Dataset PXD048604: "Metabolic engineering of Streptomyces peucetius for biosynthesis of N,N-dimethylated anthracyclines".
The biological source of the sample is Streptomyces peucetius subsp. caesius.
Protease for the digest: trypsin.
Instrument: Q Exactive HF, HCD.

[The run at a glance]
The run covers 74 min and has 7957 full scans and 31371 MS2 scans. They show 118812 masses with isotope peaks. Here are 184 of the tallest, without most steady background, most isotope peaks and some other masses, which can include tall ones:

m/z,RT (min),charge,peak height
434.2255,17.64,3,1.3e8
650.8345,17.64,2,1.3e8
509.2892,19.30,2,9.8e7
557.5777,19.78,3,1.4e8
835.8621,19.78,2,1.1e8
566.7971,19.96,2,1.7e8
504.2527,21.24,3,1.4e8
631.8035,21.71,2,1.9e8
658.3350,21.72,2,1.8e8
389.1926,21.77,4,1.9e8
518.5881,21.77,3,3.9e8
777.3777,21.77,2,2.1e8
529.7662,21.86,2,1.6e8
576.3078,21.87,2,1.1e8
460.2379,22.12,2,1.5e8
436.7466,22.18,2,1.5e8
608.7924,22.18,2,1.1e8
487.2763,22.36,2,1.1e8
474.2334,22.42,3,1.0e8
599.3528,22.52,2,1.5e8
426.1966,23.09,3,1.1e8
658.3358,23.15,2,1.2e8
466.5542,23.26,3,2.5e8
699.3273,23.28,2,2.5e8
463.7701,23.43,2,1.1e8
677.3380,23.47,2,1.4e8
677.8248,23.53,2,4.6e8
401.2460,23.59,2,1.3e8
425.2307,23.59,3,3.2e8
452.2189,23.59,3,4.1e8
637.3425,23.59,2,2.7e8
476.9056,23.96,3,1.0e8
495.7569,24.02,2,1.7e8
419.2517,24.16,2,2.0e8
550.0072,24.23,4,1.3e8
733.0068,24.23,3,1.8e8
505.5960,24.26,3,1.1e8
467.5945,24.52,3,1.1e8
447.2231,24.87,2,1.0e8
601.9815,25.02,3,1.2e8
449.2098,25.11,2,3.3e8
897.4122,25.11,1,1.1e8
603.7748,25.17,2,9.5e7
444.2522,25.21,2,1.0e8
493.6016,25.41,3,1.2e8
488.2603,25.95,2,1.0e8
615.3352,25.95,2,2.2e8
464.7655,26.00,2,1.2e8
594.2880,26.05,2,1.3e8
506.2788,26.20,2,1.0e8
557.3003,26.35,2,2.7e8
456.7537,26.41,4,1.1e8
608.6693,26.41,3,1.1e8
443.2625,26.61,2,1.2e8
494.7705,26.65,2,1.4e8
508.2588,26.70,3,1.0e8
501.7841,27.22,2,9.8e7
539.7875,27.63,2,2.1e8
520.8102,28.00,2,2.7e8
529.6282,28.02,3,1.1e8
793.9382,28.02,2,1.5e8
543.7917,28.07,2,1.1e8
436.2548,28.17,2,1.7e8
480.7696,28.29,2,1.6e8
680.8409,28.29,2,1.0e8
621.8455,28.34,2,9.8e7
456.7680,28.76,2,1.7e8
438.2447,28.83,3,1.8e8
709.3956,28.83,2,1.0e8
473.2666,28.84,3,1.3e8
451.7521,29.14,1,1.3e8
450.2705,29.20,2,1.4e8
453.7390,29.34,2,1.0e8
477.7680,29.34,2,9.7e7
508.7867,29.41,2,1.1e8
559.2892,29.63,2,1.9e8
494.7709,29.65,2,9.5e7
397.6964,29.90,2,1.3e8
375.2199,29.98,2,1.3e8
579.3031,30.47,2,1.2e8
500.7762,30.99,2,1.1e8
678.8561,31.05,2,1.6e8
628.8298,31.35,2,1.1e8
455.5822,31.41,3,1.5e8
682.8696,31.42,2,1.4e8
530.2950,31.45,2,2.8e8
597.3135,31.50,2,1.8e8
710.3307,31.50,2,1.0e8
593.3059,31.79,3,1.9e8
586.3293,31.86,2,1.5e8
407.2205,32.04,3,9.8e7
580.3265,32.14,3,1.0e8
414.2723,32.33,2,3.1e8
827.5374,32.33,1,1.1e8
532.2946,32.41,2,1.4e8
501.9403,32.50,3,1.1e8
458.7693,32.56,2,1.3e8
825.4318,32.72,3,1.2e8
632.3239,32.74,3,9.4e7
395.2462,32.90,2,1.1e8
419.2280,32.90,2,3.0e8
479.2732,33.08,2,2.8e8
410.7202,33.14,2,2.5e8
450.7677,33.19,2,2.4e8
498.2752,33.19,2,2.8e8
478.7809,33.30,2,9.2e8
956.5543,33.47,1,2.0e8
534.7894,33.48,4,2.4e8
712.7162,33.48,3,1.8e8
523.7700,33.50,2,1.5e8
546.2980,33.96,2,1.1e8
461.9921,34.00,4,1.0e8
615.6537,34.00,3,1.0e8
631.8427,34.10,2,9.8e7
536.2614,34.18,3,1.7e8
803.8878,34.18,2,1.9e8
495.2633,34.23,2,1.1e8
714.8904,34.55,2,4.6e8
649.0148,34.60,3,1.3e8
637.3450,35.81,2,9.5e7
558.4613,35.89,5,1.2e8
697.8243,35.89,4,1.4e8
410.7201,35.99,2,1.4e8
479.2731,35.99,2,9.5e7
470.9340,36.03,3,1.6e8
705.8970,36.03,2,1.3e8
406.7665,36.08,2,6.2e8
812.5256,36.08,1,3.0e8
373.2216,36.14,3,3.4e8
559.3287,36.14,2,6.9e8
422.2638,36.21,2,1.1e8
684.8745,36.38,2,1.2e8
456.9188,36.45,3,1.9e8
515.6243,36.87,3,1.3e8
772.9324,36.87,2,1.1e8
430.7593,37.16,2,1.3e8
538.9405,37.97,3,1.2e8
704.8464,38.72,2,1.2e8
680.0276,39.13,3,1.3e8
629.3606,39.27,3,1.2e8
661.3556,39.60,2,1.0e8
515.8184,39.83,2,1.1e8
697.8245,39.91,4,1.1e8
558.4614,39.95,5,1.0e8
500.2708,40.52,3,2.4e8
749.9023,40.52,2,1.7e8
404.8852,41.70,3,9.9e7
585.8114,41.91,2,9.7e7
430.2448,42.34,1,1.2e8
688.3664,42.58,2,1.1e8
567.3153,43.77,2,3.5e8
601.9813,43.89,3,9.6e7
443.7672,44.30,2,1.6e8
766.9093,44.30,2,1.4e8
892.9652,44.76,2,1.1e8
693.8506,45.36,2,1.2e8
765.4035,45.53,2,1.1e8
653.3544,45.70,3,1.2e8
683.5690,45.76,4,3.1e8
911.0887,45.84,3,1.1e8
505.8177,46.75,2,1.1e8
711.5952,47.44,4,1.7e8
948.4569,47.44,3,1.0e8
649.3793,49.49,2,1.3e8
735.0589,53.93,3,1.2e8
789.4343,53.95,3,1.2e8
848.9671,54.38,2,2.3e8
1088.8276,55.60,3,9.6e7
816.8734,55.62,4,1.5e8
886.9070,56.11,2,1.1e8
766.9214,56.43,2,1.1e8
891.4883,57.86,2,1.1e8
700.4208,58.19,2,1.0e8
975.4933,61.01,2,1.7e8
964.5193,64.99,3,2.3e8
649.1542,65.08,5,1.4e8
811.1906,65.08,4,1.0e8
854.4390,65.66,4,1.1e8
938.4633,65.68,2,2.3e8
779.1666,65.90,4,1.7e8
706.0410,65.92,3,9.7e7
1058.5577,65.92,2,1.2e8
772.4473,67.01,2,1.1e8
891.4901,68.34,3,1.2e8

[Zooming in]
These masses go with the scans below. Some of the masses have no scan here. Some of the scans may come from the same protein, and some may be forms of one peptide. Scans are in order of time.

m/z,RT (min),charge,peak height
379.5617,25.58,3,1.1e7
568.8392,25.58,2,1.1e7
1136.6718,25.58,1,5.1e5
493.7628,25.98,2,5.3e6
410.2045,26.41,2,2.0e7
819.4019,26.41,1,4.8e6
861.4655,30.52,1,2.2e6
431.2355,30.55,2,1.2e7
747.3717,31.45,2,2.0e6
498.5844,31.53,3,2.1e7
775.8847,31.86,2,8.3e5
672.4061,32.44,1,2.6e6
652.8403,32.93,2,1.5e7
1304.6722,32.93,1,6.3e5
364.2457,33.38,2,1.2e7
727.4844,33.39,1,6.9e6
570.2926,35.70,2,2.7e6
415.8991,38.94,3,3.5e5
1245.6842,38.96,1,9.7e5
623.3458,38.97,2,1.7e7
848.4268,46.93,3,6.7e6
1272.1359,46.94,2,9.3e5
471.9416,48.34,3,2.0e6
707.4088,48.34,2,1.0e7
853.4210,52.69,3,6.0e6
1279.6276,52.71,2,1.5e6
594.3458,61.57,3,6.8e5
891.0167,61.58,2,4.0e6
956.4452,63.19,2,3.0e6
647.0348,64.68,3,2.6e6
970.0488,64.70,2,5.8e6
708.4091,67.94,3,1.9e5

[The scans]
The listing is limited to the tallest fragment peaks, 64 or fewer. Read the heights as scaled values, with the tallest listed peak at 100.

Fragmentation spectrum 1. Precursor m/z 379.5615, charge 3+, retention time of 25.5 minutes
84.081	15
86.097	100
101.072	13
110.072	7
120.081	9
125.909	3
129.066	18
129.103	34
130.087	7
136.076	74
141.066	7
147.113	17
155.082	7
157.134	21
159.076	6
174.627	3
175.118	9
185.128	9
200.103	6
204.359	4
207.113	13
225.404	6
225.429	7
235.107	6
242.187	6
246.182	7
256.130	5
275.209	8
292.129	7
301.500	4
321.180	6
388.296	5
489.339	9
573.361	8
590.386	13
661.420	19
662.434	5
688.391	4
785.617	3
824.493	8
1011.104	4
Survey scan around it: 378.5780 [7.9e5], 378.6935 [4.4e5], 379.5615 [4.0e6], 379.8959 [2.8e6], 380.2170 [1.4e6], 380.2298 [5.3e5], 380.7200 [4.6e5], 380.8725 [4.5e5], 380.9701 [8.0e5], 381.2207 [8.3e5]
Ion assignments: 147.113 is y1 +K, 275.209 is y2 +K, 388.296 is y3 +L, 489.339 is y4 +T, 590.386 is y5 +T, 661.420 is y6 +A, 824.493 is y7 +Y, 185.128 is b2 +LA, 129.103 is y1-H2O, 130.087 is y1-NH3, 573.361 is y5-NH3, 157.134 is a2, 101.072 is int AG-CO, 129.066 is int AG, 200.103 is int AGA, 207.113 is int AY-CO, 235.107 is int AY, 242.187 is int LK, 292.129 is int GAY, 84.081 is immonium K-NH3, 86.097 is immonium L/I, 136.076 is immonium Y
Top candidate: LAGAYATTLKK [very high, 99%]
From: Mannose-1-phosphate guanyltransferase (OGH68_05600, A0ABY6IHB4)

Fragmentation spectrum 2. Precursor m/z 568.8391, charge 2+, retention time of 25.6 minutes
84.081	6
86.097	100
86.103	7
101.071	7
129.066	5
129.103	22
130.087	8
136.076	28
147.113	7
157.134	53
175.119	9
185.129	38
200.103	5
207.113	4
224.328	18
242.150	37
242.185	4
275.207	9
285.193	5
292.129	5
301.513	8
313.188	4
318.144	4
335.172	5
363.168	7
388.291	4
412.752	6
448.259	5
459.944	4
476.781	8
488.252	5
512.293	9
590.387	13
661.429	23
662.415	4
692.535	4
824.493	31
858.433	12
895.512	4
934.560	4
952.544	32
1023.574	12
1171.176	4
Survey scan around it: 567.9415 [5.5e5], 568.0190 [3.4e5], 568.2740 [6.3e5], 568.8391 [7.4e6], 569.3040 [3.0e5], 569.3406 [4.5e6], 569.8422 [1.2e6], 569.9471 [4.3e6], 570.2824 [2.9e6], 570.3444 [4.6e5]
The same neutral mass as scan 1, in a different charge state and at about the same time. Shared peaks include that scan's b2, y1, y2, y3, y5, y6 and y7.
Ion assignments: 147.113 is y1 +K, 275.207 is y2 +K, 388.291 is y3 +L, 590.387 is y5 +TT, 661.429 is y6 +A, 824.493 is y7 +Y, 412.752 is y7^2, 895.512 is y8 +A, 448.259 is y8^2, 952.544 is y9 +G, 476.781 is y9^2, 1023.574 is y10 +A, 512.293 is y10^2, 185.129 is b2 +LA, 242.150 is b3 +G, 313.188 is b4 +A, 129.103 is y1-H2O, 130.087 is y1-NH3, 157.134 is a2, 285.193 is a4, 101.071 is int AG-CO, 129.066 is int AG, 200.103 is int AGA, 242.185 is int LK, 292.129 is int GAY, 363.168 is int AGAY, 84.081 is immonium K-NH3, 86.097 is immonium L/I, 136.076 is immonium Y
Top candidate: LAGAYATTLKK [very high, 99%]
From: Mannose-1-phosphate guanyltransferase (OGH68_05600, A0ABY6IHB4)

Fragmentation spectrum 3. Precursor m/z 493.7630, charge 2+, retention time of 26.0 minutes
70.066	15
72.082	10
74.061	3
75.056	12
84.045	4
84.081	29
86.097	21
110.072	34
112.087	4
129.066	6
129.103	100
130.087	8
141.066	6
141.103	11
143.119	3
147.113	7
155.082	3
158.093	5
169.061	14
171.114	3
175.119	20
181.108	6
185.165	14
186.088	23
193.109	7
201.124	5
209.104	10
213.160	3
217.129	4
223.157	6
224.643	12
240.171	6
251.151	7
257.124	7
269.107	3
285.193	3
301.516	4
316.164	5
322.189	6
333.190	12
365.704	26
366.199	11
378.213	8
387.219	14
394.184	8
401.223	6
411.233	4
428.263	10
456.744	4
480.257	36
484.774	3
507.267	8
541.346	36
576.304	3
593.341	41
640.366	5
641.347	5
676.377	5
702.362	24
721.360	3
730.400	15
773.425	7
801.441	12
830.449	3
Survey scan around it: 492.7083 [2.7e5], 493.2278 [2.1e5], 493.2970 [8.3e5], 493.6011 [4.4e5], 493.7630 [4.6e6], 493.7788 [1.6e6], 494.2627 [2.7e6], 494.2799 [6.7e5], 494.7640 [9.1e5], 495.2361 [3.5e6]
Ion assignments: 175.119 is y1 +R, 333.190 is y3 +GT, 480.257 is y4 +F, 593.341 is y5 +L, 730.400 is y6 +H, 365.704 is y6^2, 801.441 is y7 +A, 401.223 is y7^2, 186.088 is b2 +GQ, 257.124 is b3 +A, 394.184 is b4 +H, 507.267 is b5 +L, 316.164 is y3-NH3, 169.061 is b2-NH3, 158.093 is a2, 322.189 is int AHL, 74.061 is immonium T, 84.045 is immonium Q-NH3, 86.097 is immonium L/I, 110.072 is immonium H, 112.087 is immonium R-NH3
Top candidate: GQAHLFGTR [very high, 99%]
From: Mannose-1-phosphate guanyltransferase (OGH68_05600, A0ABY6IHB4)

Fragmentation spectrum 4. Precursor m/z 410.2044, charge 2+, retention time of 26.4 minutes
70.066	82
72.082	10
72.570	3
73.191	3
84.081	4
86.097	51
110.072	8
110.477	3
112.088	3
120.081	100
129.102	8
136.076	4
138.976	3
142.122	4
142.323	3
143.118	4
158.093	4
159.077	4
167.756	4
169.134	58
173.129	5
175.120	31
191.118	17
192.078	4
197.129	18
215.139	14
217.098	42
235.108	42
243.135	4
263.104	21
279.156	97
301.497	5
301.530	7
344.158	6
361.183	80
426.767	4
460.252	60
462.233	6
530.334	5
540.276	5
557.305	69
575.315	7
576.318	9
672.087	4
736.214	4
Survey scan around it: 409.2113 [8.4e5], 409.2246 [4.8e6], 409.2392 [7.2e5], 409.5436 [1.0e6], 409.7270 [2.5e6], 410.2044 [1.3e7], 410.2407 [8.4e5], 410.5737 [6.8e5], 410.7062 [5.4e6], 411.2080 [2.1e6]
Ion assignments: 175.120 is y1 +R, 361.183 is y3 +GE, 460.252 is y4 +V, 557.305 is y5 +P, 279.156 is y5^2, 263.104 is b2 +FD, 158.093 is y1-NH3, 344.158 is y3-NH3, 540.276 is y5-NH3, 235.108 is a2, 169.134 is int PV-CO, 197.129 is int PV, 70.066 is immonium P, 72.082 is immonium V, 112.088 is immonium R-NH3, 120.081 is immonium F
Top candidate: FDPVGER [high, 90%]
From: Mannose-1-phosphate guanyltransferase (OGH68_05600, A0ABY6IHB4)

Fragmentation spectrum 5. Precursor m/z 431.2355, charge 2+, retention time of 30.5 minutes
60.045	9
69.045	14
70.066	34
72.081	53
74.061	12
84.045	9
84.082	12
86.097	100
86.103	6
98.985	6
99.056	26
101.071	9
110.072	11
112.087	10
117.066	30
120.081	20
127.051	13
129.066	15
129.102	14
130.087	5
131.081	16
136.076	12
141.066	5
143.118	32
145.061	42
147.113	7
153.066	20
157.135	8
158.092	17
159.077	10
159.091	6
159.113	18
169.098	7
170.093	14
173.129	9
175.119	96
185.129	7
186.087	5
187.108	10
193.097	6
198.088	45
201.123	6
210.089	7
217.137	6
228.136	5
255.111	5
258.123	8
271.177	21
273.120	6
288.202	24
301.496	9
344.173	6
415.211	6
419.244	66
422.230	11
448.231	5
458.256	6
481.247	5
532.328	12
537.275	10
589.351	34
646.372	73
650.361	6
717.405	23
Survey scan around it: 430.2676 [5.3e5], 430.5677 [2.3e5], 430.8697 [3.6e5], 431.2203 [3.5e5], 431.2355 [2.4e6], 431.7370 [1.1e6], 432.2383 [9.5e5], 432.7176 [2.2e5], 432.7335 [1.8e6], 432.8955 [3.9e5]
Ion assignments: 175.119 is y1 +R, 288.202 is y2 +I, 419.244 is y3 +M, 532.328 is y4 +I, 589.351 is y5 +G, 646.372 is y6 +G, 717.405 is y7 +A, 145.061 is b2 +GS, 273.120 is b4 +AG, 158.092 is y1-NH3, 271.177 is y2-NH3, 127.051 is b2-H2O, 198.088 is b3-H2O, 255.111 is b4-H2O, 117.066 is a2, 422.230 is prec-H2O^2, 101.071 is int AG-CO, 129.066 is int AG, 131.081 is int SA-CO, 141.066 is int SA-H2O, 159.077 is int SA, 186.087 is int AGG, 228.136 is int GGI, 60.045 is immonium S, 86.097 is immonium L/I, 112.087 is immonium R-NH3
Top candidate: GSAGGIMIR [very high, 99%]
From: Mannose-1-phosphate guanyltransferase (OGH68_05600, A0ABY6IHB4)

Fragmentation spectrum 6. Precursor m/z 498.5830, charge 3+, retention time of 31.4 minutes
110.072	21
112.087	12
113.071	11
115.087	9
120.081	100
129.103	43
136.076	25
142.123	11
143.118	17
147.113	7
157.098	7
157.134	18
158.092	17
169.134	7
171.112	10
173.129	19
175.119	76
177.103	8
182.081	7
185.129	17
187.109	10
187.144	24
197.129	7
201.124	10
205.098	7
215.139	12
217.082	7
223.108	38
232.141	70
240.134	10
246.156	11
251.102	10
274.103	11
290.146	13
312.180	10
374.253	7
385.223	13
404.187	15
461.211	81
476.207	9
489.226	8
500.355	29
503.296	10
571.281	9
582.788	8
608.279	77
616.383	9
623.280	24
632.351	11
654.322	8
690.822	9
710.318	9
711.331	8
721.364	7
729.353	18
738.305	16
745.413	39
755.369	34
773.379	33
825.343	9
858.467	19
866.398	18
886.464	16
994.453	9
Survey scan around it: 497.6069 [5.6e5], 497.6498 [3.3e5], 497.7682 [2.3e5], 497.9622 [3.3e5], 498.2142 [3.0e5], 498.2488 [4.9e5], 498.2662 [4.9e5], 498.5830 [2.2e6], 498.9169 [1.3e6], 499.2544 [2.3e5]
Ion assignments: 175.119 is y1 +R, 232.141 is y2 +G, 404.187 is y4 +GD, 461.211 is y5 +G, 608.279 is y6 +F, 721.364 is y7 +I, 157.098 is b2 +VG, 571.281 is b5 +REE, 773.379 is b7 +TT, 886.464 is b8 +I, 158.092 is y1-NH3, 654.322 is b6-H2O, 755.369 is b7-H2O, 129.103 is a2, 858.467 is a8, 177.103 is int FG-CO, 187.144 is int TI-CO, 197.129 is int TI-H2O, 205.098 is int FG, 215.139 is int TI, 112.087 is immonium R-NH3, 120.081 is immonium F
Top candidate: VGREETTIFGGDGR [very high, 99%]
From: Mannose-1-phosphate guanyltransferase (OGH68_05600, A0ABY6IHB4)

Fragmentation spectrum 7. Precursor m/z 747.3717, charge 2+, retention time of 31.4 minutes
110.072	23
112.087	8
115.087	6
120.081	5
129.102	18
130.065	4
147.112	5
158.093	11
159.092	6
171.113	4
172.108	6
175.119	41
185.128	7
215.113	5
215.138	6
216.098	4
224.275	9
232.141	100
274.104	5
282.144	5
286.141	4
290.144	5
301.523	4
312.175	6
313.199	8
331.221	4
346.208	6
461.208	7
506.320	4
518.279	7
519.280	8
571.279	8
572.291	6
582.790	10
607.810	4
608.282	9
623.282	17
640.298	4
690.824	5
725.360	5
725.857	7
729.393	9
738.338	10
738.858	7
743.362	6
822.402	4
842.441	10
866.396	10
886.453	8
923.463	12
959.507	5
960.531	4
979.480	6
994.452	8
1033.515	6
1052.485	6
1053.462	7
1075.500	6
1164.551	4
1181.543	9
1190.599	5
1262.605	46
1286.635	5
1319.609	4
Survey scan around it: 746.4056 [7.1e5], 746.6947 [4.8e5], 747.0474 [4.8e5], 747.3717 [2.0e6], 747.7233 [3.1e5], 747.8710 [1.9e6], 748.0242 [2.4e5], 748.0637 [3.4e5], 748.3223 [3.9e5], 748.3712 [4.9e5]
Same neutral mass as scan 6, at another charge and at about the same time. Shared peaks include scan 6's b5, b8, y1, y2, y5 and y6.
Ion assignments: 175.119 is y1 +R, 232.141 is y2 +G, 461.208 is y5 +GGD, 608.282 is y6 +F, 822.402 is y8 +TI, 923.463 is y9 +T, 1052.485 is y10 +E, 1181.543 is y11 +E, 313.199 is b3 +VGR, 571.279 is b5 +EE, 886.453 is b8 +TTI, 1033.515 is b9 +F, 1262.605 is b12 +GGD, 1319.609 is b13 +G, 158.093 is y1-NH3, 215.113 is y2-NH3, 623.282 is b12-NH3^2, 129.102 is a2, 738.858 is prec-NH3^2, 215.138 is int TI, 112.087 is immonium R-NH3, 120.081 is immonium F
Top candidate: VGREETTIFGGDGR [very high, 99%]
From: Mannose-1-phosphate guanyltransferase (OGH68_05600, A0ABY6IHB4)

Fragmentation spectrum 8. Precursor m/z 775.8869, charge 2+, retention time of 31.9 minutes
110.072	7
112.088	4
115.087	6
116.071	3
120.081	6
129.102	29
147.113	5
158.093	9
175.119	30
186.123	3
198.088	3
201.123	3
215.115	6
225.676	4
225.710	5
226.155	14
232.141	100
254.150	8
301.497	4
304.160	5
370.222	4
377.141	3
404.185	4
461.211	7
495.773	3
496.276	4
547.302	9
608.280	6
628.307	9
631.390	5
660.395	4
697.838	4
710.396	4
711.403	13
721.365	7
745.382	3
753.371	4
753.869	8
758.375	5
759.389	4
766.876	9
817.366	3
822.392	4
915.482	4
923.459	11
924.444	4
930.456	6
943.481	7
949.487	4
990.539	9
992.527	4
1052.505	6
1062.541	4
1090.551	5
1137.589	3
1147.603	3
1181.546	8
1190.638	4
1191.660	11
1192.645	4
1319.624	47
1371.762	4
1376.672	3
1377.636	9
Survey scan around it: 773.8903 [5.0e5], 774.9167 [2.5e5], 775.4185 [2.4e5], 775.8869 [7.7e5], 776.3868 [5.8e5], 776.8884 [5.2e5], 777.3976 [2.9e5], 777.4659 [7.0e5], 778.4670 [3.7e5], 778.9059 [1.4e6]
Against scan 7, the neutral mass is about 57.03 Da heavier. Shared peaks include that scan's y1, y2, y5, y6, y9, y10 and y11. Shifted by that mass: scan 7's b3 to 370.222, b5 to 628.307, b8 to 943.481, b9 to 1090.551, b12 to 1319.624.
Ion assignments: 175.119 is y1 +R, 232.141 is y2 +G, 404.185 is y4 +GD, 461.211 is y5 +G, 608.280 is y6 +F, 721.365 is y7 +I, 923.459 is y9 +TT, 1052.505 is y10 +E, 1181.546 is y11 +E, 697.838 is y13^2 +GR, 370.222 is b3 +[Carbamidomethyl]-VGR, 628.307 is b5 +EE, 943.481 is b8 +TTI, 1090.551 is b9 +F, 1319.624 is b12 +GGD, 158.093 is y1-NH3, 215.115 is y2-NH3, 1377.636 is y13-NH3, 129.102 is a1, 186.123 is a2, 766.876 is prec-H2O^2, 112.088 is immonium R-NH3, 120.081 is immonium F
Top candidate: [Carbamidomethyl]-VGREETTIFGGDGR [moderate, 70%] / anything else [very low, 30%]
From: Mannose-1-phosphate guanyltransferase (OGH68_05600, A0ABY6IHB4), if the peptide is right

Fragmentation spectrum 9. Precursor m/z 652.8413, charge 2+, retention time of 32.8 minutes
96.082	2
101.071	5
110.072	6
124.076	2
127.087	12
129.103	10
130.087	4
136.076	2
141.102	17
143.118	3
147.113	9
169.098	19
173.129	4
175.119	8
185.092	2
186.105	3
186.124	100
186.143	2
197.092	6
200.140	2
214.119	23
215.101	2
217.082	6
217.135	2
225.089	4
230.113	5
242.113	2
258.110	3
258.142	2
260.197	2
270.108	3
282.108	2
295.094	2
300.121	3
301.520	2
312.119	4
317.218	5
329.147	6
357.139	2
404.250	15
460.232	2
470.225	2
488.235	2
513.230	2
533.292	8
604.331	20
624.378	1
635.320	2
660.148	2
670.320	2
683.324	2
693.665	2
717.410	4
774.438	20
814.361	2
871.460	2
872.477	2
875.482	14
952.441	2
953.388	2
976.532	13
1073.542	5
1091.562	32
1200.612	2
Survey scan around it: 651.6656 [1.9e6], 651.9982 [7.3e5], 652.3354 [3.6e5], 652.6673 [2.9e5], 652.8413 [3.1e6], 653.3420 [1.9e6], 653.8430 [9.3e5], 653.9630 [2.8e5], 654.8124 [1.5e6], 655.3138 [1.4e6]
Ion assignments: 147.113 is y1 +K, 260.197 is y2 +L, 317.218 is y3 +G, 404.250 is y4 +S, 533.292 is y5 +E, 604.331 is y6 +A, 717.410 is y7 +I, 774.438 is y8 +G, 875.482 is y9 +T, 976.532 is y10 +T, 1091.562 is y11 +D, 214.119 is b2 +NV, 329.147 is b3 +D, 129.103 is y1-H2O, 130.087 is y1-NH3, 1073.542 is y11-H2O, 197.092 is b2-NH3, 312.119 is b3-NH3, 513.230 is b5-H2O, 186.124 is a2, 215.101 is int VD, 217.082 is int DT
Top candidate: NVDTTGIAESGLK [very high, 99%]
From: Mannose-1-phosphate guanyltransferase (OGH68_05600, A0ABY6IHB4)

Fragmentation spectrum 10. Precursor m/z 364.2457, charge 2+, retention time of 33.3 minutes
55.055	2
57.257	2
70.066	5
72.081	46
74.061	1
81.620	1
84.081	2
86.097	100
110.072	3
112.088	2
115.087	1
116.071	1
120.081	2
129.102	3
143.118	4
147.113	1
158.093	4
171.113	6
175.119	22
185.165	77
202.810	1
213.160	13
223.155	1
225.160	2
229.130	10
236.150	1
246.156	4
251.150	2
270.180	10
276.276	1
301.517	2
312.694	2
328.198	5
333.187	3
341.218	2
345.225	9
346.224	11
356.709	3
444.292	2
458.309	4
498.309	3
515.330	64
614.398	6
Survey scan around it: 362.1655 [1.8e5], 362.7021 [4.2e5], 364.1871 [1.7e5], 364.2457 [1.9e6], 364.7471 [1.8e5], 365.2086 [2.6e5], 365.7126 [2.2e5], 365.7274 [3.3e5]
Ion assignments: 175.119 is y1 +R, 246.156 is y2 +A, 345.225 is y3 +V, 458.309 is y4 +L, 515.330 is y5 +G, 614.398 is y6 +V, 213.160 is b2 +LV, 270.180 is b3 +G, 158.093 is y1-NH3, 229.130 is y2-NH3, 328.198 is y3-NH3, 498.309 is y5-NH3, 185.165 is a2, 143.118 is int GL-CO, 171.113 is int GL, 341.218 is int GLVA, 72.081 is immonium V, 86.097 is immonium L/I, 112.088 is immonium R-NH3
Top candidate: LVGLVAR [very high, 99%]
From: Mannose-1-phosphate guanyltransferase (OGH68_05600, A0ABY6IHB4)

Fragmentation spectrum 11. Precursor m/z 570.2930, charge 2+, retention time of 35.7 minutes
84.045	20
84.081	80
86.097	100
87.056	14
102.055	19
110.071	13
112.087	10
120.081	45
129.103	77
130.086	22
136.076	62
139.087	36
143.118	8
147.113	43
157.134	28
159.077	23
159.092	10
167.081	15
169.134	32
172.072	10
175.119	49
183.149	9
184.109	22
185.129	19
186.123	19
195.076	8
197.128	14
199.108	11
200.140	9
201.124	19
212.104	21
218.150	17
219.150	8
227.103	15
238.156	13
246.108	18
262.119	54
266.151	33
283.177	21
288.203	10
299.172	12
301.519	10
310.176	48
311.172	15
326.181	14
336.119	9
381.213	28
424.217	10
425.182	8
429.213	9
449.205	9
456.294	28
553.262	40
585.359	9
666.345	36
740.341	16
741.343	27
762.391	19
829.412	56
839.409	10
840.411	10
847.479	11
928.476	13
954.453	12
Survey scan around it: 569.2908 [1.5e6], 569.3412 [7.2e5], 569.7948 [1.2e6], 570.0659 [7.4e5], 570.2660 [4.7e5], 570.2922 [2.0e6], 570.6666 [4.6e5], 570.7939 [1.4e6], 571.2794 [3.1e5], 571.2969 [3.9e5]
Ion assignments: 147.113 is y1 +K, 218.150 is y2 +A, 381.213 is y3 +Y, 553.262 is y5 +GD, 666.345 is y6 +I, 829.412 is y7 +Y, 928.476 is y8 +V, 212.104 is b2 +[Carbamidomethyl]-GP, 311.172 is b3 +V, 129.103 is y1-H2O, 130.086 is y1-NH3, 200.140 is y2-H2O, 201.124 is y2-NH3, 87.056 is a1, 184.109 is a2, 283.177 is a3, 336.119 is int GDY, 449.205 is int YIGD, 84.081 is immonium K-NH3, 86.097 is immonium L/I, 136.076 is immonium Y
Top candidate: [Carbamidomethyl]-GPVYIGDYAK [moderate, 70%] / anything else [very low, 30%]
From: Mannose-1-phosphate guanyltransferase (OGH68_05600, A0ABY6IHB4), if the peptide is right

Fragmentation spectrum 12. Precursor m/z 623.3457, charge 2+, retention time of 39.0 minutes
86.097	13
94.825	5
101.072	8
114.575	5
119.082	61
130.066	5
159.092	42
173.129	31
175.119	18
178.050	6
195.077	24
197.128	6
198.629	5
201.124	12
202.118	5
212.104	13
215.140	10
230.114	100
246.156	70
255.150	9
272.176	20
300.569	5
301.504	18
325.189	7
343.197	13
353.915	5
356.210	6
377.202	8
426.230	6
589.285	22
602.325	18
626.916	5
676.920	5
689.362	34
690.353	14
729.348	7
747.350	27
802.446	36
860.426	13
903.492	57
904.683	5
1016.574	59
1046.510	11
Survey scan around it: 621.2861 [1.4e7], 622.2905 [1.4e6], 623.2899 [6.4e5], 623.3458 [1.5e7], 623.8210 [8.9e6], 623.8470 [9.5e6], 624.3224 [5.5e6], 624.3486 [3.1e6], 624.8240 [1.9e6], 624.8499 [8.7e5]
Ion assignments: 175.119 is y1 +R, 246.156 is y2 +A, 602.325 is y5 +QID, 689.362 is y6 +S, 802.446 is y7 +L, 903.492 is y8 +T, 1016.574 is y9 +L, 230.114 is b2 +TQ, 343.197 is b3 +L, 212.104 is b2-H2O, 325.189 is b3-H2O, 426.230 is b4-H2O, 202.118 is a2, 173.129 is int LS-CO, 197.128 is int LT-H2O, 201.124 is int LS, 215.140 is int LT, 86.097 is immonium L/I, 101.072 is immonium Q
Top candidate: TQLTLSQIDAR [very high, 99%]
From: Mannose-1-phosphate guanyltransferase (OGH68_05600, A0ABY6IHB4)

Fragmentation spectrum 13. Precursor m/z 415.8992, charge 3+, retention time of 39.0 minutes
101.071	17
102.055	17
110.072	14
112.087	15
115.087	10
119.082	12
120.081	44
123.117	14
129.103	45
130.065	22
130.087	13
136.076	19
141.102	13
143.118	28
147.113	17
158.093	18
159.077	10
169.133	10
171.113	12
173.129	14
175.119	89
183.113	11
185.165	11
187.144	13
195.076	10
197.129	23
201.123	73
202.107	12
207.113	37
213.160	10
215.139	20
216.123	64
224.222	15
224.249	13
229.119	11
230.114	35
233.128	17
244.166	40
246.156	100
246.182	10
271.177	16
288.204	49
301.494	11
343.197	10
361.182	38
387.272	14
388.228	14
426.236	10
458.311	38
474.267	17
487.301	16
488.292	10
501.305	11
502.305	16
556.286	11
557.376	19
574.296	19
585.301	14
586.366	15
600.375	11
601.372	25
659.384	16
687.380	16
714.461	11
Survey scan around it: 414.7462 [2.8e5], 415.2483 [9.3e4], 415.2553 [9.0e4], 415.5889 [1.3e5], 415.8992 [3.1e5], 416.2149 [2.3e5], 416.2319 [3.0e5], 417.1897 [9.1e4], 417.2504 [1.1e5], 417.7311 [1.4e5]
The same neutral mass as scan 12, at another charge and at about the same time. Shared peaks include scan 12's b2, b3, y1 and y2.
Ion assignments: 175.119 is y1 +R, 246.156 is y2 +A, 361.182 is y3 +D, 474.267 is y4 +I, 230.114 is b2 +TQ, 343.197 is b3 +L, 158.093 is y1-NH3, 585.301 is y5-NH3, 426.236 is b4-H2O, 101.071 is immonium Q, 112.087 is immonium R-NH3
Top candidate: TQLTLSQIDAR [very high, 99%]
From: Mannose-1-phosphate guanyltransferase (OGH68_05600, A0ABY6IHB4)

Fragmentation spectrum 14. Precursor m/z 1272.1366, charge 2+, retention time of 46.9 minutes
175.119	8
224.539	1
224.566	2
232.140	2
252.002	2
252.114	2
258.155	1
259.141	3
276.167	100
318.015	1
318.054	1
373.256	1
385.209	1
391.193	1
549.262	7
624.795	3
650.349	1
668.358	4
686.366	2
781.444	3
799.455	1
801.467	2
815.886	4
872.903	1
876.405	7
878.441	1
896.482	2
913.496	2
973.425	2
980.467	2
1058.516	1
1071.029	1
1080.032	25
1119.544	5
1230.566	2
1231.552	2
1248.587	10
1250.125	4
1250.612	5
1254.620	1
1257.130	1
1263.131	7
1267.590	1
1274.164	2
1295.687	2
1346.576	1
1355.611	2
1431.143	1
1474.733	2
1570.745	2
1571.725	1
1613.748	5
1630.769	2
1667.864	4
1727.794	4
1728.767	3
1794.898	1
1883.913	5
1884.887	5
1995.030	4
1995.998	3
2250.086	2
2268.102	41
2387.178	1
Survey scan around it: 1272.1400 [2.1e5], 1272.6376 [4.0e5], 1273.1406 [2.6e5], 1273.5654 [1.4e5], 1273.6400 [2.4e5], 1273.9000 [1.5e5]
Ion assignments: 175.119 is y1 +R, 276.167 is y2 +T, 391.193 is y3 +D, 549.262 is y5 +SA, 876.405 is y8 +PTE, 1119.544 is y10 +SR, 1248.587 is y11 +E, 1630.769 is y15, 815.886 is y15^2, 872.903 is y16^2 +N, 1080.032 is y20^2, 385.209 is b4, 686.366 is b7 +SLT, 799.455 is b8 +I, 913.496 is b9 +N, 1295.687 is b13, 1667.864 is b16 +ESR, 2268.102 is b22, 258.155 is y2-H2O, 259.141 is y2-NH3, 1230.566 is y11-H2O, 1231.552 is y11-NH3, 1346.576 is y12-NH3, 1613.748 is y15-NH3, 1727.794 is y16-NH3, 1071.029 is y20-H2O^2, 668.358 is b7-H2O, 781.444 is b8-H2O, 896.482 is b9-NH3, 2250.086 is b22-H2O, 1263.131 is prec-H2O^2
Top candidate: LGVDSLTINPGLDESRPTESADTR [high, 90%]
From: Mannose-1-phosphate guanyltransferase (OGH68_05600, A0ABY6IHB4)

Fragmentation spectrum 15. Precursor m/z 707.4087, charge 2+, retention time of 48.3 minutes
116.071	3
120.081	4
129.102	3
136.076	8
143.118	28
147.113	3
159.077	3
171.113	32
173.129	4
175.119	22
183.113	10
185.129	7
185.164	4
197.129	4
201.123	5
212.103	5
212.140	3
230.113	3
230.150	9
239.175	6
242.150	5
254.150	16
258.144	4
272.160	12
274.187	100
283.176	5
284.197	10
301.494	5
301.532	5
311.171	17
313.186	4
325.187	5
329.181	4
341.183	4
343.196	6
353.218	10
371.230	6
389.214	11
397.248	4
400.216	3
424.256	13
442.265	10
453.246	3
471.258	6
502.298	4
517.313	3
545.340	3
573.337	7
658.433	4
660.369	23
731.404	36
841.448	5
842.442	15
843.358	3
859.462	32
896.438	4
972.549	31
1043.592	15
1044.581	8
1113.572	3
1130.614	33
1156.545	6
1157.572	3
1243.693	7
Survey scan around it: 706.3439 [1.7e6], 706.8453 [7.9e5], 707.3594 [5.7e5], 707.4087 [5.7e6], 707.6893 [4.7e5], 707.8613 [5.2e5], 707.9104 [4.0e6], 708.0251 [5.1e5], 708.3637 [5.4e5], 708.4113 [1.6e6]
Ion assignments: 175.119 is y1 +R, 274.187 is y2 +V, 389.214 is y3 +D, 502.298 is y4 +I, 573.337 is y5 +A, 660.369 is y6 +S, 731.404 is y7 +A, 859.462 is y8 +Q, 972.549 is y9 +L, 1043.592 is y10 +A, 1130.614 is y11 +S, 1243.693 is y12 +I, 171.113 is b2 +AV, 284.197 is b3 +I, 371.230 is b4 +S, 442.265 is b5 +A, 841.448 is y8-H2O, 842.442 is y8-NH3, 353.218 is b4-H2O, 424.256 is b5-H2O, 143.118 is a2, 159.077 is int SA, 173.129 is int IS-CO, 183.113 is int IS-H2O, 185.129 is int AL, 201.123 is int IS, 212.103 is int ASA-H2O, 230.113 is int ASA, 242.150 is int LQ, 254.150 is int ISA-H2O, 272.160 is int ISA, 313.186 is int ALQ, 343.196 is int ASAI, 400.216 is int SALQ
Top candidate: AVISALQASAIDVR [very high, 99%]
From: Mannose-1-phosphate guanyltransferase (OGH68_05600, A0ABY6IHB4)

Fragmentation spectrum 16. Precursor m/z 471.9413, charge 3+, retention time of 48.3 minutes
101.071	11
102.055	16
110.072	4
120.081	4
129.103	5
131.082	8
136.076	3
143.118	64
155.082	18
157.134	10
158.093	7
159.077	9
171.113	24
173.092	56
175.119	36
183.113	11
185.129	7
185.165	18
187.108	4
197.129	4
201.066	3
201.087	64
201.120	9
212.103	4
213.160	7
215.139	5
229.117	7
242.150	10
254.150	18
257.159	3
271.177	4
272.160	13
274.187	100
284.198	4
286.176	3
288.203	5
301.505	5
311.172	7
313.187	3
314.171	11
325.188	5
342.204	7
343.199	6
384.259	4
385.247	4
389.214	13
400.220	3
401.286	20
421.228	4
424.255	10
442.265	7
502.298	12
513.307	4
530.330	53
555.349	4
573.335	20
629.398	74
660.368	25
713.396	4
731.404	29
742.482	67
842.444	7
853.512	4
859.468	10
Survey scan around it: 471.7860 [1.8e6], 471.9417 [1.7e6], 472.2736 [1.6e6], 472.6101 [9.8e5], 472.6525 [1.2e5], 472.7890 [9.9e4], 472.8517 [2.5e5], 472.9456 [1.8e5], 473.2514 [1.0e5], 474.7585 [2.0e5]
Same neutral mass as scan 15, in a different charge state and at about the same time. Shared peaks include scan 15's y1, y2, y3, y4, y5, y6, y7 and y8.
Ion assignments: 175.119 is y1 +R, 274.187 is y2 +V, 389.214 is y3 +D, 502.298 is y4 +I, 573.335 is y5 +A, 660.368 is y6 +S, 731.404 is y7 +A, 859.468 is y8 +Q, 171.113 is b2 +AV, 284.198 is b3 +I, 442.265 is b5 +SA, 555.349 is b6 +L, 158.093 is y1-NH3, 257.159 is y2-NH3, 713.396 is y7-H2O, 842.444 is y8-NH3, 421.228 is y8-H2O^2, 424.255 is b5-H2O, 143.118 is a2, 254.150 is int ISA-H2O, 272.160 is int ISA, 313.187 is int ALQ, 343.199 is int ASAI, 385.247 is int ISAL, 400.220 is int SALQ, 101.071 is immonium Q
Top candidate: AVISALQASAIDVR [very high, 99%]
From: Mannose-1-phosphate guanyltransferase (OGH68_05600, A0ABY6IHB4)

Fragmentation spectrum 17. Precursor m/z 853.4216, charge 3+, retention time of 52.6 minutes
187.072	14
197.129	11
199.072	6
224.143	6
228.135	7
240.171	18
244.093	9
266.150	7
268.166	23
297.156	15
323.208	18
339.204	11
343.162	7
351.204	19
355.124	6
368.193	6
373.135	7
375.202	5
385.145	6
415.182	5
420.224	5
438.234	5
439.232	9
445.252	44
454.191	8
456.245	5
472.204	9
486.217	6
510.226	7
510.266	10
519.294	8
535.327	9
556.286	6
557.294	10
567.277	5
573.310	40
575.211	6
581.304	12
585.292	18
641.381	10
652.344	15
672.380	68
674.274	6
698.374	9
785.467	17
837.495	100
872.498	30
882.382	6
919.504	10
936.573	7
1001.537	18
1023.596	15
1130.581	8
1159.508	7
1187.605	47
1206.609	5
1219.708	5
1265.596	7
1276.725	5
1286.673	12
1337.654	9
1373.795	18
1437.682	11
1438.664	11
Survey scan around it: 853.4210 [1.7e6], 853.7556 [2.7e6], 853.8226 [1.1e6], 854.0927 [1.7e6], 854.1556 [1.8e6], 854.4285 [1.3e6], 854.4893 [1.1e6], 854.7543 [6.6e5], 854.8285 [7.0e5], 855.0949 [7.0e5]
Ion assignments: 445.252 is y4, 573.310 is y5 +Q, 672.380 is y6 +V, 785.467 is y7 +I, 872.498 is y8 +S, 1001.537 is y9 +E, 1130.581 is y10 +E, 1187.605 is y11 +G, 1286.673 is y12 +V, 415.182 is b4, 486.217 is b5 +A, 585.292 is b6 +V, 698.374 is b7 +I, 1159.508 is b11, 556.286 is y5-NH3, 567.277 is b6-H2O, 557.294 is a6, 228.135 is int GAV, 244.093 is int DGA, 343.162 is int DGAV, 373.135 is int EDGA
Top candidate: IEDGAVIGDEC[Carbamidomethyl]LVGEESIVQGNVR [very high, 99%]
From: Mannose-1-phosphate guanyltransferase (OGH68_05600, A0ABY6IHB4)

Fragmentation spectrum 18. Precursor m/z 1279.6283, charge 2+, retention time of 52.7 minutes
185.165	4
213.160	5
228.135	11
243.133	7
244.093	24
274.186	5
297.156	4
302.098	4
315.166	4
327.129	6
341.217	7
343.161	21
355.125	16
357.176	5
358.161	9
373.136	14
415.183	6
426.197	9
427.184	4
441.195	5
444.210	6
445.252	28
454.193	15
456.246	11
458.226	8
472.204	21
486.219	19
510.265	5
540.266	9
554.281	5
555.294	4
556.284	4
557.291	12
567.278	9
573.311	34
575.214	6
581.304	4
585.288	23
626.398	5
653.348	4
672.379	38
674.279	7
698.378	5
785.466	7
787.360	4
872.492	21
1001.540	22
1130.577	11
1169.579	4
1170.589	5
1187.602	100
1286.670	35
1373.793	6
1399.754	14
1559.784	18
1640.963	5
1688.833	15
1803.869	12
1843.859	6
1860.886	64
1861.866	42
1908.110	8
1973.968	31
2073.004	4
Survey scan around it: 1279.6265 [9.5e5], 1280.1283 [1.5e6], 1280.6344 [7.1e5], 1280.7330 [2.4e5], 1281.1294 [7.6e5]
Same neutral mass as scan 17, in a different charge state and at about the same time. The peaks in common include that scan's y5, y6, y7, y8, y9, y10, y11 and y12.
Ion assignments: 274.186 is y2 +VR, 445.252 is y4 +GN, 573.311 is y5 +Q, 672.379 is y6 +V, 785.466 is y7 +I, 872.492 is y8 +S, 1001.540 is y9 +E, 1130.577 is y10 +E, 1187.602 is y11 +G, 1286.670 is y12 +V, 1399.754 is y13 +L, 1559.784 is y14 +C[Carbamidomethyl], 1688.833 is y15 +E, 1803.869 is y16 +D, 1860.886 is y17 +G, 1973.968 is y18 +I, 243.133 is b2 +IE, 358.161 is b3 +D, 415.183 is b4 +G, 486.219 is b5 +A, 585.288 is b6 +V, 698.378 is b7 +I, 556.284 is y5-NH3, 1169.579 is y11-H2O, 1170.589 is y11-NH3, 1843.859 is y17-NH3, 567.278 is b6-H2O, 458.226 is a5, 557.291 is a6, 185.165 is int VI-CO, 213.160 is int VI, 228.135 is int VQ, 244.093 is int DGA, 302.098 is int EDG, 341.217 is int IVQ, 343.161 is int DGAV, 373.136 is int EDGA
Top candidate: IEDGAVIGDEC[Carbamidomethyl]LVGEESIVQGNVR [very high, 99%]
From: Mannose-1-phosphate guanyltransferase (OGH68_05600, A0ABY6IHB4)

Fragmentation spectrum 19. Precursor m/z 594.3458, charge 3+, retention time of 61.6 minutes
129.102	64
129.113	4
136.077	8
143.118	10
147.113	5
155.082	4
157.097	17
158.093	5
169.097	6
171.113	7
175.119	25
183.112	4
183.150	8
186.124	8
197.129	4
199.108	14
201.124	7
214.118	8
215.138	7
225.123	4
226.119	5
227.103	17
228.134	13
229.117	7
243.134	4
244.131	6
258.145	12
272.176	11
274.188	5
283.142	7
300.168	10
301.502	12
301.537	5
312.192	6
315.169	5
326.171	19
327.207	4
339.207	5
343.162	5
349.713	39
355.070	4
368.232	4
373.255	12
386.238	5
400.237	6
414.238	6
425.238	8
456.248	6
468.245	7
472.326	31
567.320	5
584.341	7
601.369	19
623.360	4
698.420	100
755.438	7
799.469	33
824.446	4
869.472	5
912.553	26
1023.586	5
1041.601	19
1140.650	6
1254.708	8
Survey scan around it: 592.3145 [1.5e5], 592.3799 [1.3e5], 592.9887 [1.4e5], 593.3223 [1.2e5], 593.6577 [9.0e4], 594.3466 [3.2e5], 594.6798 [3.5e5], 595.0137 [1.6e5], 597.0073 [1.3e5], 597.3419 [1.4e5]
Ion assignments: 175.119 is y1 +R, 274.188 is y2 +V, 373.255 is y3 +V, 472.326 is y4 +V, 601.369 is y5 +E, 698.420 is y6 +P, 349.713 is y6^2, 799.469 is y7 +T, 400.237 is y7^2, 912.553 is y8 +I, 1041.601 is y9 +E, 1140.650 is y10 +V, 1254.708 is y11 +N, 157.097 is b2 +GV, 244.131 is b3 +S, 414.238 is b5 +GI, 869.472 is b9, 158.093 is y1-NH3, 584.341 is y5-NH3, 1023.586 is y9-H2O, 226.119 is b3-H2O, 283.142 is b4-H2O, 623.360 is b7-H2O, 129.102 is a2, 386.238 is a5, 143.118 is int GI-CO, 171.113 is int GI, 186.124 is int NV-CO, 197.129 is int IT-H2O, 199.108 is int TP, 201.124 is int VE-CO, 214.118 is int NV, 215.138 is int IT, 225.123 is int EI-H2O, 227.103 is int PE, 228.134 is int LN, 229.117 is int VE, 243.134 is int EI, 258.145 is int SGI, 312.192 is int ITP, 326.171 is int PEV, 343.162 is int NVE, 425.238 is int PEVV, 456.248 is int LNVE, 129.113 is immonium R
Top candidate: GVSGILNVEITPEVVVR [very high, 99%]
From: Mannose-1-phosphate guanyltransferase (OGH68_05600, A0ABY6IHB4)

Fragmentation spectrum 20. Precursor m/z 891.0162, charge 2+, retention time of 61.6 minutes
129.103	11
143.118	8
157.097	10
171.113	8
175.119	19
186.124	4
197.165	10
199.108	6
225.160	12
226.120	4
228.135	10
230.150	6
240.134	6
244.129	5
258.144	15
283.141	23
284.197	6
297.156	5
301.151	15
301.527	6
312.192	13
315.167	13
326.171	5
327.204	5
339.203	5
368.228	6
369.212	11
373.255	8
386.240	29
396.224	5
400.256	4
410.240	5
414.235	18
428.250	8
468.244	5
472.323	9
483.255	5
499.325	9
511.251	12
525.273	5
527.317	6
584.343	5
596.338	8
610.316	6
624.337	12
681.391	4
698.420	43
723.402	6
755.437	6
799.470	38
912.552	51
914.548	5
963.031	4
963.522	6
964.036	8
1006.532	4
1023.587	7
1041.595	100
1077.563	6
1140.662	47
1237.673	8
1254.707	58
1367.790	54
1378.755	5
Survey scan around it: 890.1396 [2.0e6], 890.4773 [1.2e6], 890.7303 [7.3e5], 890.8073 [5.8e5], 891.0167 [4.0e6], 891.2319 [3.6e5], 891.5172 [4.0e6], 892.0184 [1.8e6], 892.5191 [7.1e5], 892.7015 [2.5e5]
Same neutral mass as scan 19, in a different charge state and at about the same time. Shared peaks include scan 19's y3, y4, y6, y7, y8, y9, y10 and y11.
Ion assignments: 175.119 is y1 +R, 373.255 is y3 +VV, 472.323 is y4 +V, 698.420 is y6 +PE, 799.470 is y7 +T, 912.552 is y8 +I, 1041.595 is y9 +E, 1140.662 is y10 +V, 1254.707 is y11 +N, 1367.790 is y12 +L, 157.097 is b2 +GV, 244.129 is b3 +S, 301.151 is b4 +G, 414.235 is b5 +I, 527.317 is b6 +L, 584.343 is y5-NH3, 681.391 is y6-NH3, 1023.587 is y9-H2O, 1237.673 is y11-NH3, 226.120 is b3-H2O, 283.141 is b4-H2O, 396.224 is b5-H2O, 624.337 is b7-NH3, 723.402 is b8-NH3, 129.103 is a2, 386.240 is a5, 499.325 is a6, 143.118 is int GI-CO, 171.113 is int GI, 199.108 is int TP, 228.135 is int LN, 240.134 is int SGI-H2O, 258.144 is int SGI, 284.197 is int GIL, 312.192 is int ITP, 326.171 is int PEV, 327.204 is int LNV
Top candidate: GVSGILNVEITPEVVVR [very high, 99%]
From: Mannose-1-phosphate guanyltransferase (OGH68_05600, A0ABY6IHB4)

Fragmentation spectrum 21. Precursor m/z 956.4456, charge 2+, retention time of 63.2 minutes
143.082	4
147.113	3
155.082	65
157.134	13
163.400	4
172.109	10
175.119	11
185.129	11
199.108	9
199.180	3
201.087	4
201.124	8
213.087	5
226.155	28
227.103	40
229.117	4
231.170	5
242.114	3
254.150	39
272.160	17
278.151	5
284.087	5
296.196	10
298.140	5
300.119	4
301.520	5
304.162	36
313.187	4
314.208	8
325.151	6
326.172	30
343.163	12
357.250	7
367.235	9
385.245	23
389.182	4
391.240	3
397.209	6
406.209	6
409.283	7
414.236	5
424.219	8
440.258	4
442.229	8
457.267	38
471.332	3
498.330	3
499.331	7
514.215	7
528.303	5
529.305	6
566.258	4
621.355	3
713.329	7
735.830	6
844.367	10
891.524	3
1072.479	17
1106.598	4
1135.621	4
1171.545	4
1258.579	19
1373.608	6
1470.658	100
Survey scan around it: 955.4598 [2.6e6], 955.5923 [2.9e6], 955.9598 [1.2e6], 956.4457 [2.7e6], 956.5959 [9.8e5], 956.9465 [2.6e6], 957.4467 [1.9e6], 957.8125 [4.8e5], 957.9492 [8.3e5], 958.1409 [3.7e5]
Ion assignments: 175.119 is y1 +R, 304.162 is y2 +E, 566.258 is y4 +FD, 713.329 is y5 +F, 844.367 is y6 +M, 1072.479 is y8 +DI, 1171.545 is y9 +V, 1258.579 is y10 +S, 1373.608 is y11 +D, 1470.658 is y12 +P, 735.830 is y12^2, 343.163 is b4, 442.229 is b5 +V, 325.151 is b4-H2O, 424.219 is b5-H2O, 414.236 is a5, 242.114 is int SPG, 254.150 is int PGV, 300.119 is int PDS, 514.215 is int PDSVD
Top candidate: TSPGVPDSVDIMFFDER [very high, 99%]
From: Mannose-1-phosphate guanyltransferase (OGH68_05600, A0ABY6IHB4)

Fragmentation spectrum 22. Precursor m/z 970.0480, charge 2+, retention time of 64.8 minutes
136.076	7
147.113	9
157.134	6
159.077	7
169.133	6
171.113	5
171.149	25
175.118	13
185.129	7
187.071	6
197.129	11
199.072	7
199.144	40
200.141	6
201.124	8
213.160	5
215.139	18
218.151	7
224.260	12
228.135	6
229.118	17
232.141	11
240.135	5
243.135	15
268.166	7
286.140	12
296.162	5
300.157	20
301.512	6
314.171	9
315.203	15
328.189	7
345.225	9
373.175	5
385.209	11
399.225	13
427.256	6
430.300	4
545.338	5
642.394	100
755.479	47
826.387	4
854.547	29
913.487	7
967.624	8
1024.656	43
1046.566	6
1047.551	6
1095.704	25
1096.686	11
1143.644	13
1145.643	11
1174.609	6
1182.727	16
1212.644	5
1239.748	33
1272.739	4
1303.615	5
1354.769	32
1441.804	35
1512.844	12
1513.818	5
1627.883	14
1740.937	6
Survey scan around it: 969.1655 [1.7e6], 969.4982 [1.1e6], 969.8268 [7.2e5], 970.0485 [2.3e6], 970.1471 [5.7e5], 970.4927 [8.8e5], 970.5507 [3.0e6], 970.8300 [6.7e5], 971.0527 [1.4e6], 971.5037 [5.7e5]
Ion assignments: 175.118 is y1 +R, 232.141 is y2 +G, 345.225 is y3 +L, 545.338 is y5 +SL, 642.394 is y6 +P, 755.479 is y7 +L, 854.547 is y8 +V, 967.624 is y9 +L, 1024.656 is y10 +G, 1095.704 is y11 +A, 1182.727 is y12 +S, 1239.748 is y13 +G, 1354.769 is y14 +N[Deamidated], 1441.804 is y15 +S, 1512.844 is y16 +A, 1627.883 is y17 +D, 1740.937 is y18 +I, 199.144 is b2 +VV, 427.256 is b4 +ID, 826.387 is b9-H2O, 171.149 is a2, 159.077 is int AS, 171.113 is int GL, 187.071 is int DA, 201.124 is int SL, 213.160 is int VI, 229.118 is int ID, 300.157 is int IDA, 328.189 is int VID, 399.225 is int VIDA
Top candidate: VVIDASN[Deamidated]GSAGLVLPSLLGR [very high, 99%]
From: Mannose-1-phosphate guanyltransferase (OGH68_05600, A0ABY6IHB4)

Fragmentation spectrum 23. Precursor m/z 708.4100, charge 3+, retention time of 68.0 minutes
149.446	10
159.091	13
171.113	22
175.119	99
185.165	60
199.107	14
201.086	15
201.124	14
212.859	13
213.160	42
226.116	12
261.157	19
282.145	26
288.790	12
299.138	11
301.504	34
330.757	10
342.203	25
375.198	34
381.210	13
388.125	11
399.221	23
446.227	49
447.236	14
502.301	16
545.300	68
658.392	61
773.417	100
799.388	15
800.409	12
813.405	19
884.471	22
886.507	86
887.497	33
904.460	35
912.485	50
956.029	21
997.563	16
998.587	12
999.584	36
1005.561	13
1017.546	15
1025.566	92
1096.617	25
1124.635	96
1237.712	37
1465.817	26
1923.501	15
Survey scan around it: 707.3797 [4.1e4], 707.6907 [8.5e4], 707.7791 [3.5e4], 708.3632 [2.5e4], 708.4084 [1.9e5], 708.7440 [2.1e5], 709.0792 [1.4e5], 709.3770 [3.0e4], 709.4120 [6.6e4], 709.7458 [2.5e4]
Ion assignments: 175.119 is y1 +R, 375.198 is y3 +AE, 446.227 is y4 +A, 545.300 is y5 +V, 658.392 is y6 +L, 773.417 is y7 +D, 886.507 is y8 +L, 999.584 is y9 +L, 956.029 is y17^2, 1005.561 is y18^2 +V, 213.160 is b2 +IV, 342.203 is b3 +E, 799.388 is b7, 912.485 is b8 +L, 1025.566 is b9 +L, 1124.635 is b10 +V, 1237.712 is b11 +L, 1465.817 is b13 +LD, 185.165 is a2, 997.563 is a9, 171.113 is int VA, 201.086 is int AE, 399.221 is int DLVA
Top candidate: IVEDDRALLVLLDLVAAER [very high, 99%]
From: Mannose-1-phosphate guanyltransferase (OGH68_05600, A0ABY6IHB4)

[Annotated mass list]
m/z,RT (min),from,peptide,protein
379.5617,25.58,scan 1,LAGAYATTLKK,Mannose-1-phosphate guanyltransferase (A0ABY6IHB4)
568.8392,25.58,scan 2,LAGAYATTLKK,Mannose-1-phosphate guanyltransferase (A0ABY6IHB4)
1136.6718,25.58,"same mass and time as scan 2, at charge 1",LAGAYATTLKK,Mannose-1-phosphate guanyltransferase (A0ABY6IHB4)
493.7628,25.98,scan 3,GQAHLFGTR,Mannose-1-phosphate guanyltransferase (A0ABY6IHB4)
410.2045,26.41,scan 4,FDPVGER,Mannose-1-phosphate guanyltransferase (A0ABY6IHB4)
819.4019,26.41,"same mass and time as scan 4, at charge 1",FDPVGER,Mannose-1-phosphate guanyltransferase (A0ABY6IHB4)
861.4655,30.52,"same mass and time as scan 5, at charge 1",GSAGGIMIR,Mannose-1-phosphate guanyltransferase (A0ABY6IHB4)
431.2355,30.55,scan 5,GSAGGIMIR,Mannose-1-phosphate guanyltransferase (A0ABY6IHB4)
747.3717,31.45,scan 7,VGREETTIFGGDGR,Mannose-1-phosphate guanyltransferase (A0ABY6IHB4)
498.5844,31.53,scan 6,VGREETTIFGGDGR,Mannose-1-phosphate guanyltransferase (A0ABY6IHB4)
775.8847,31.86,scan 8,[Carbamidomethyl]-VGREETTIFGGDGR (uncertain),"Mannose-1-phosphate guanyltransferase (A0ABY6IHB4), if the peptide is right"
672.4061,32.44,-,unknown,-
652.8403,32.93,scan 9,NVDTTGIAESGLK,Mannose-1-phosphate guanyltransferase (A0ABY6IHB4)
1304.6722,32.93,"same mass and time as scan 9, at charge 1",NVDTTGIAESGLK,Mannose-1-phosphate guanyltransferase (A0ABY6IHB4)
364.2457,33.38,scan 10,LVGLVAR,Mannose-1-phosphate guanyltransferase (A0ABY6IHB4)
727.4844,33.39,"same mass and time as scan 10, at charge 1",LVGLVAR,Mannose-1-phosphate guanyltransferase (A0ABY6IHB4)
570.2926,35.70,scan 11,[Carbamidomethyl]-GPVYIGDYAK (uncertain),"Mannose-1-phosphate guanyltransferase (A0ABY6IHB4), if the peptide is right"
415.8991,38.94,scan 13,TQLTLSQIDAR,Mannose-1-phosphate guanyltransferase (A0ABY6IHB4)
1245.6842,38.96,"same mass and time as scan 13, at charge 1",TQLTLSQIDAR,Mannose-1-phosphate guanyltransferase (A0ABY6IHB4)
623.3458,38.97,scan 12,TQLTLSQIDAR,Mannose-1-phosphate guanyltransferase (A0ABY6IHB4)
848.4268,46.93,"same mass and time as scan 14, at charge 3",LGVDSLTINPGLDESRPTESADTR,Mannose-1-phosphate guanyltransferase (A0ABY6IHB4)
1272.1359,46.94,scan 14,LGVDSLTINPGLDESRPTESADTR,Mannose-1-phosphate guanyltransferase (A0ABY6IHB4)
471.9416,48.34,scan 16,AVISALQASAIDVR,Mannose-1-phosphate guanyltransferase (A0ABY6IHB4)
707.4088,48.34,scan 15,AVISALQASAIDVR,Mannose-1-phosphate guanyltransferase (A0ABY6IHB4)
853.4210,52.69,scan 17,IEDGAVIGDEC[Carbamidomethyl]LVGEESIVQGNVR,Mannose-1-phosphate guanyltransferase (A0ABY6IHB4)
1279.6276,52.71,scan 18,IEDGAVIGDEC[Carbamidomethyl]LVGEESIVQGNVR,Mannose-1-phosphate guanyltransferase (A0ABY6IHB4)
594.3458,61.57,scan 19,GVSGILNVEITPEVVVR,Mannose-1-phosphate guanyltransferase (A0ABY6IHB4)
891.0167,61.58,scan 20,GVSGILNVEITPEVVVR,Mannose-1-phosphate guanyltransferase (A0ABY6IHB4)
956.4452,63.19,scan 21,TSPGVPDSVDIMFFDER,Mannose-1-phosphate guanyltransferase (A0ABY6IHB4)
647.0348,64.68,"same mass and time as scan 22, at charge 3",VVIDASN[Deamidated]GSAGLVLPSLLGR,Mannose-1-phosphate guanyltransferase (A0ABY6IHB4)
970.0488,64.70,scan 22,VVIDASN[Deamidated]GSAGLVLPSLLGR,Mannose-1-phosphate guanyltransferase (A0ABY6IHB4)
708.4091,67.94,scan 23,IVEDDRALLVLLDLVAAER,Mannose-1-phosphate guanyltransferase (A0ABY6IHB4)

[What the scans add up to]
- Scans 1, 2, 3, 4, 5, 6, 7, 9, 10, 12, 13, 14, 15, 16, 17, 18, 19, 20, 21, 22 and 23: 15 peptides of Mannose-1-phosphate guanyltransferase (OGH68_05600, A0ABY6IHB4). These scans cover residues 72-95, 118-154, 174-187, 204-229, 278-334, 356-362, 372-390, 429-442 and 463-480 of its 569 residues. Scans 8 and 11 may belong here too.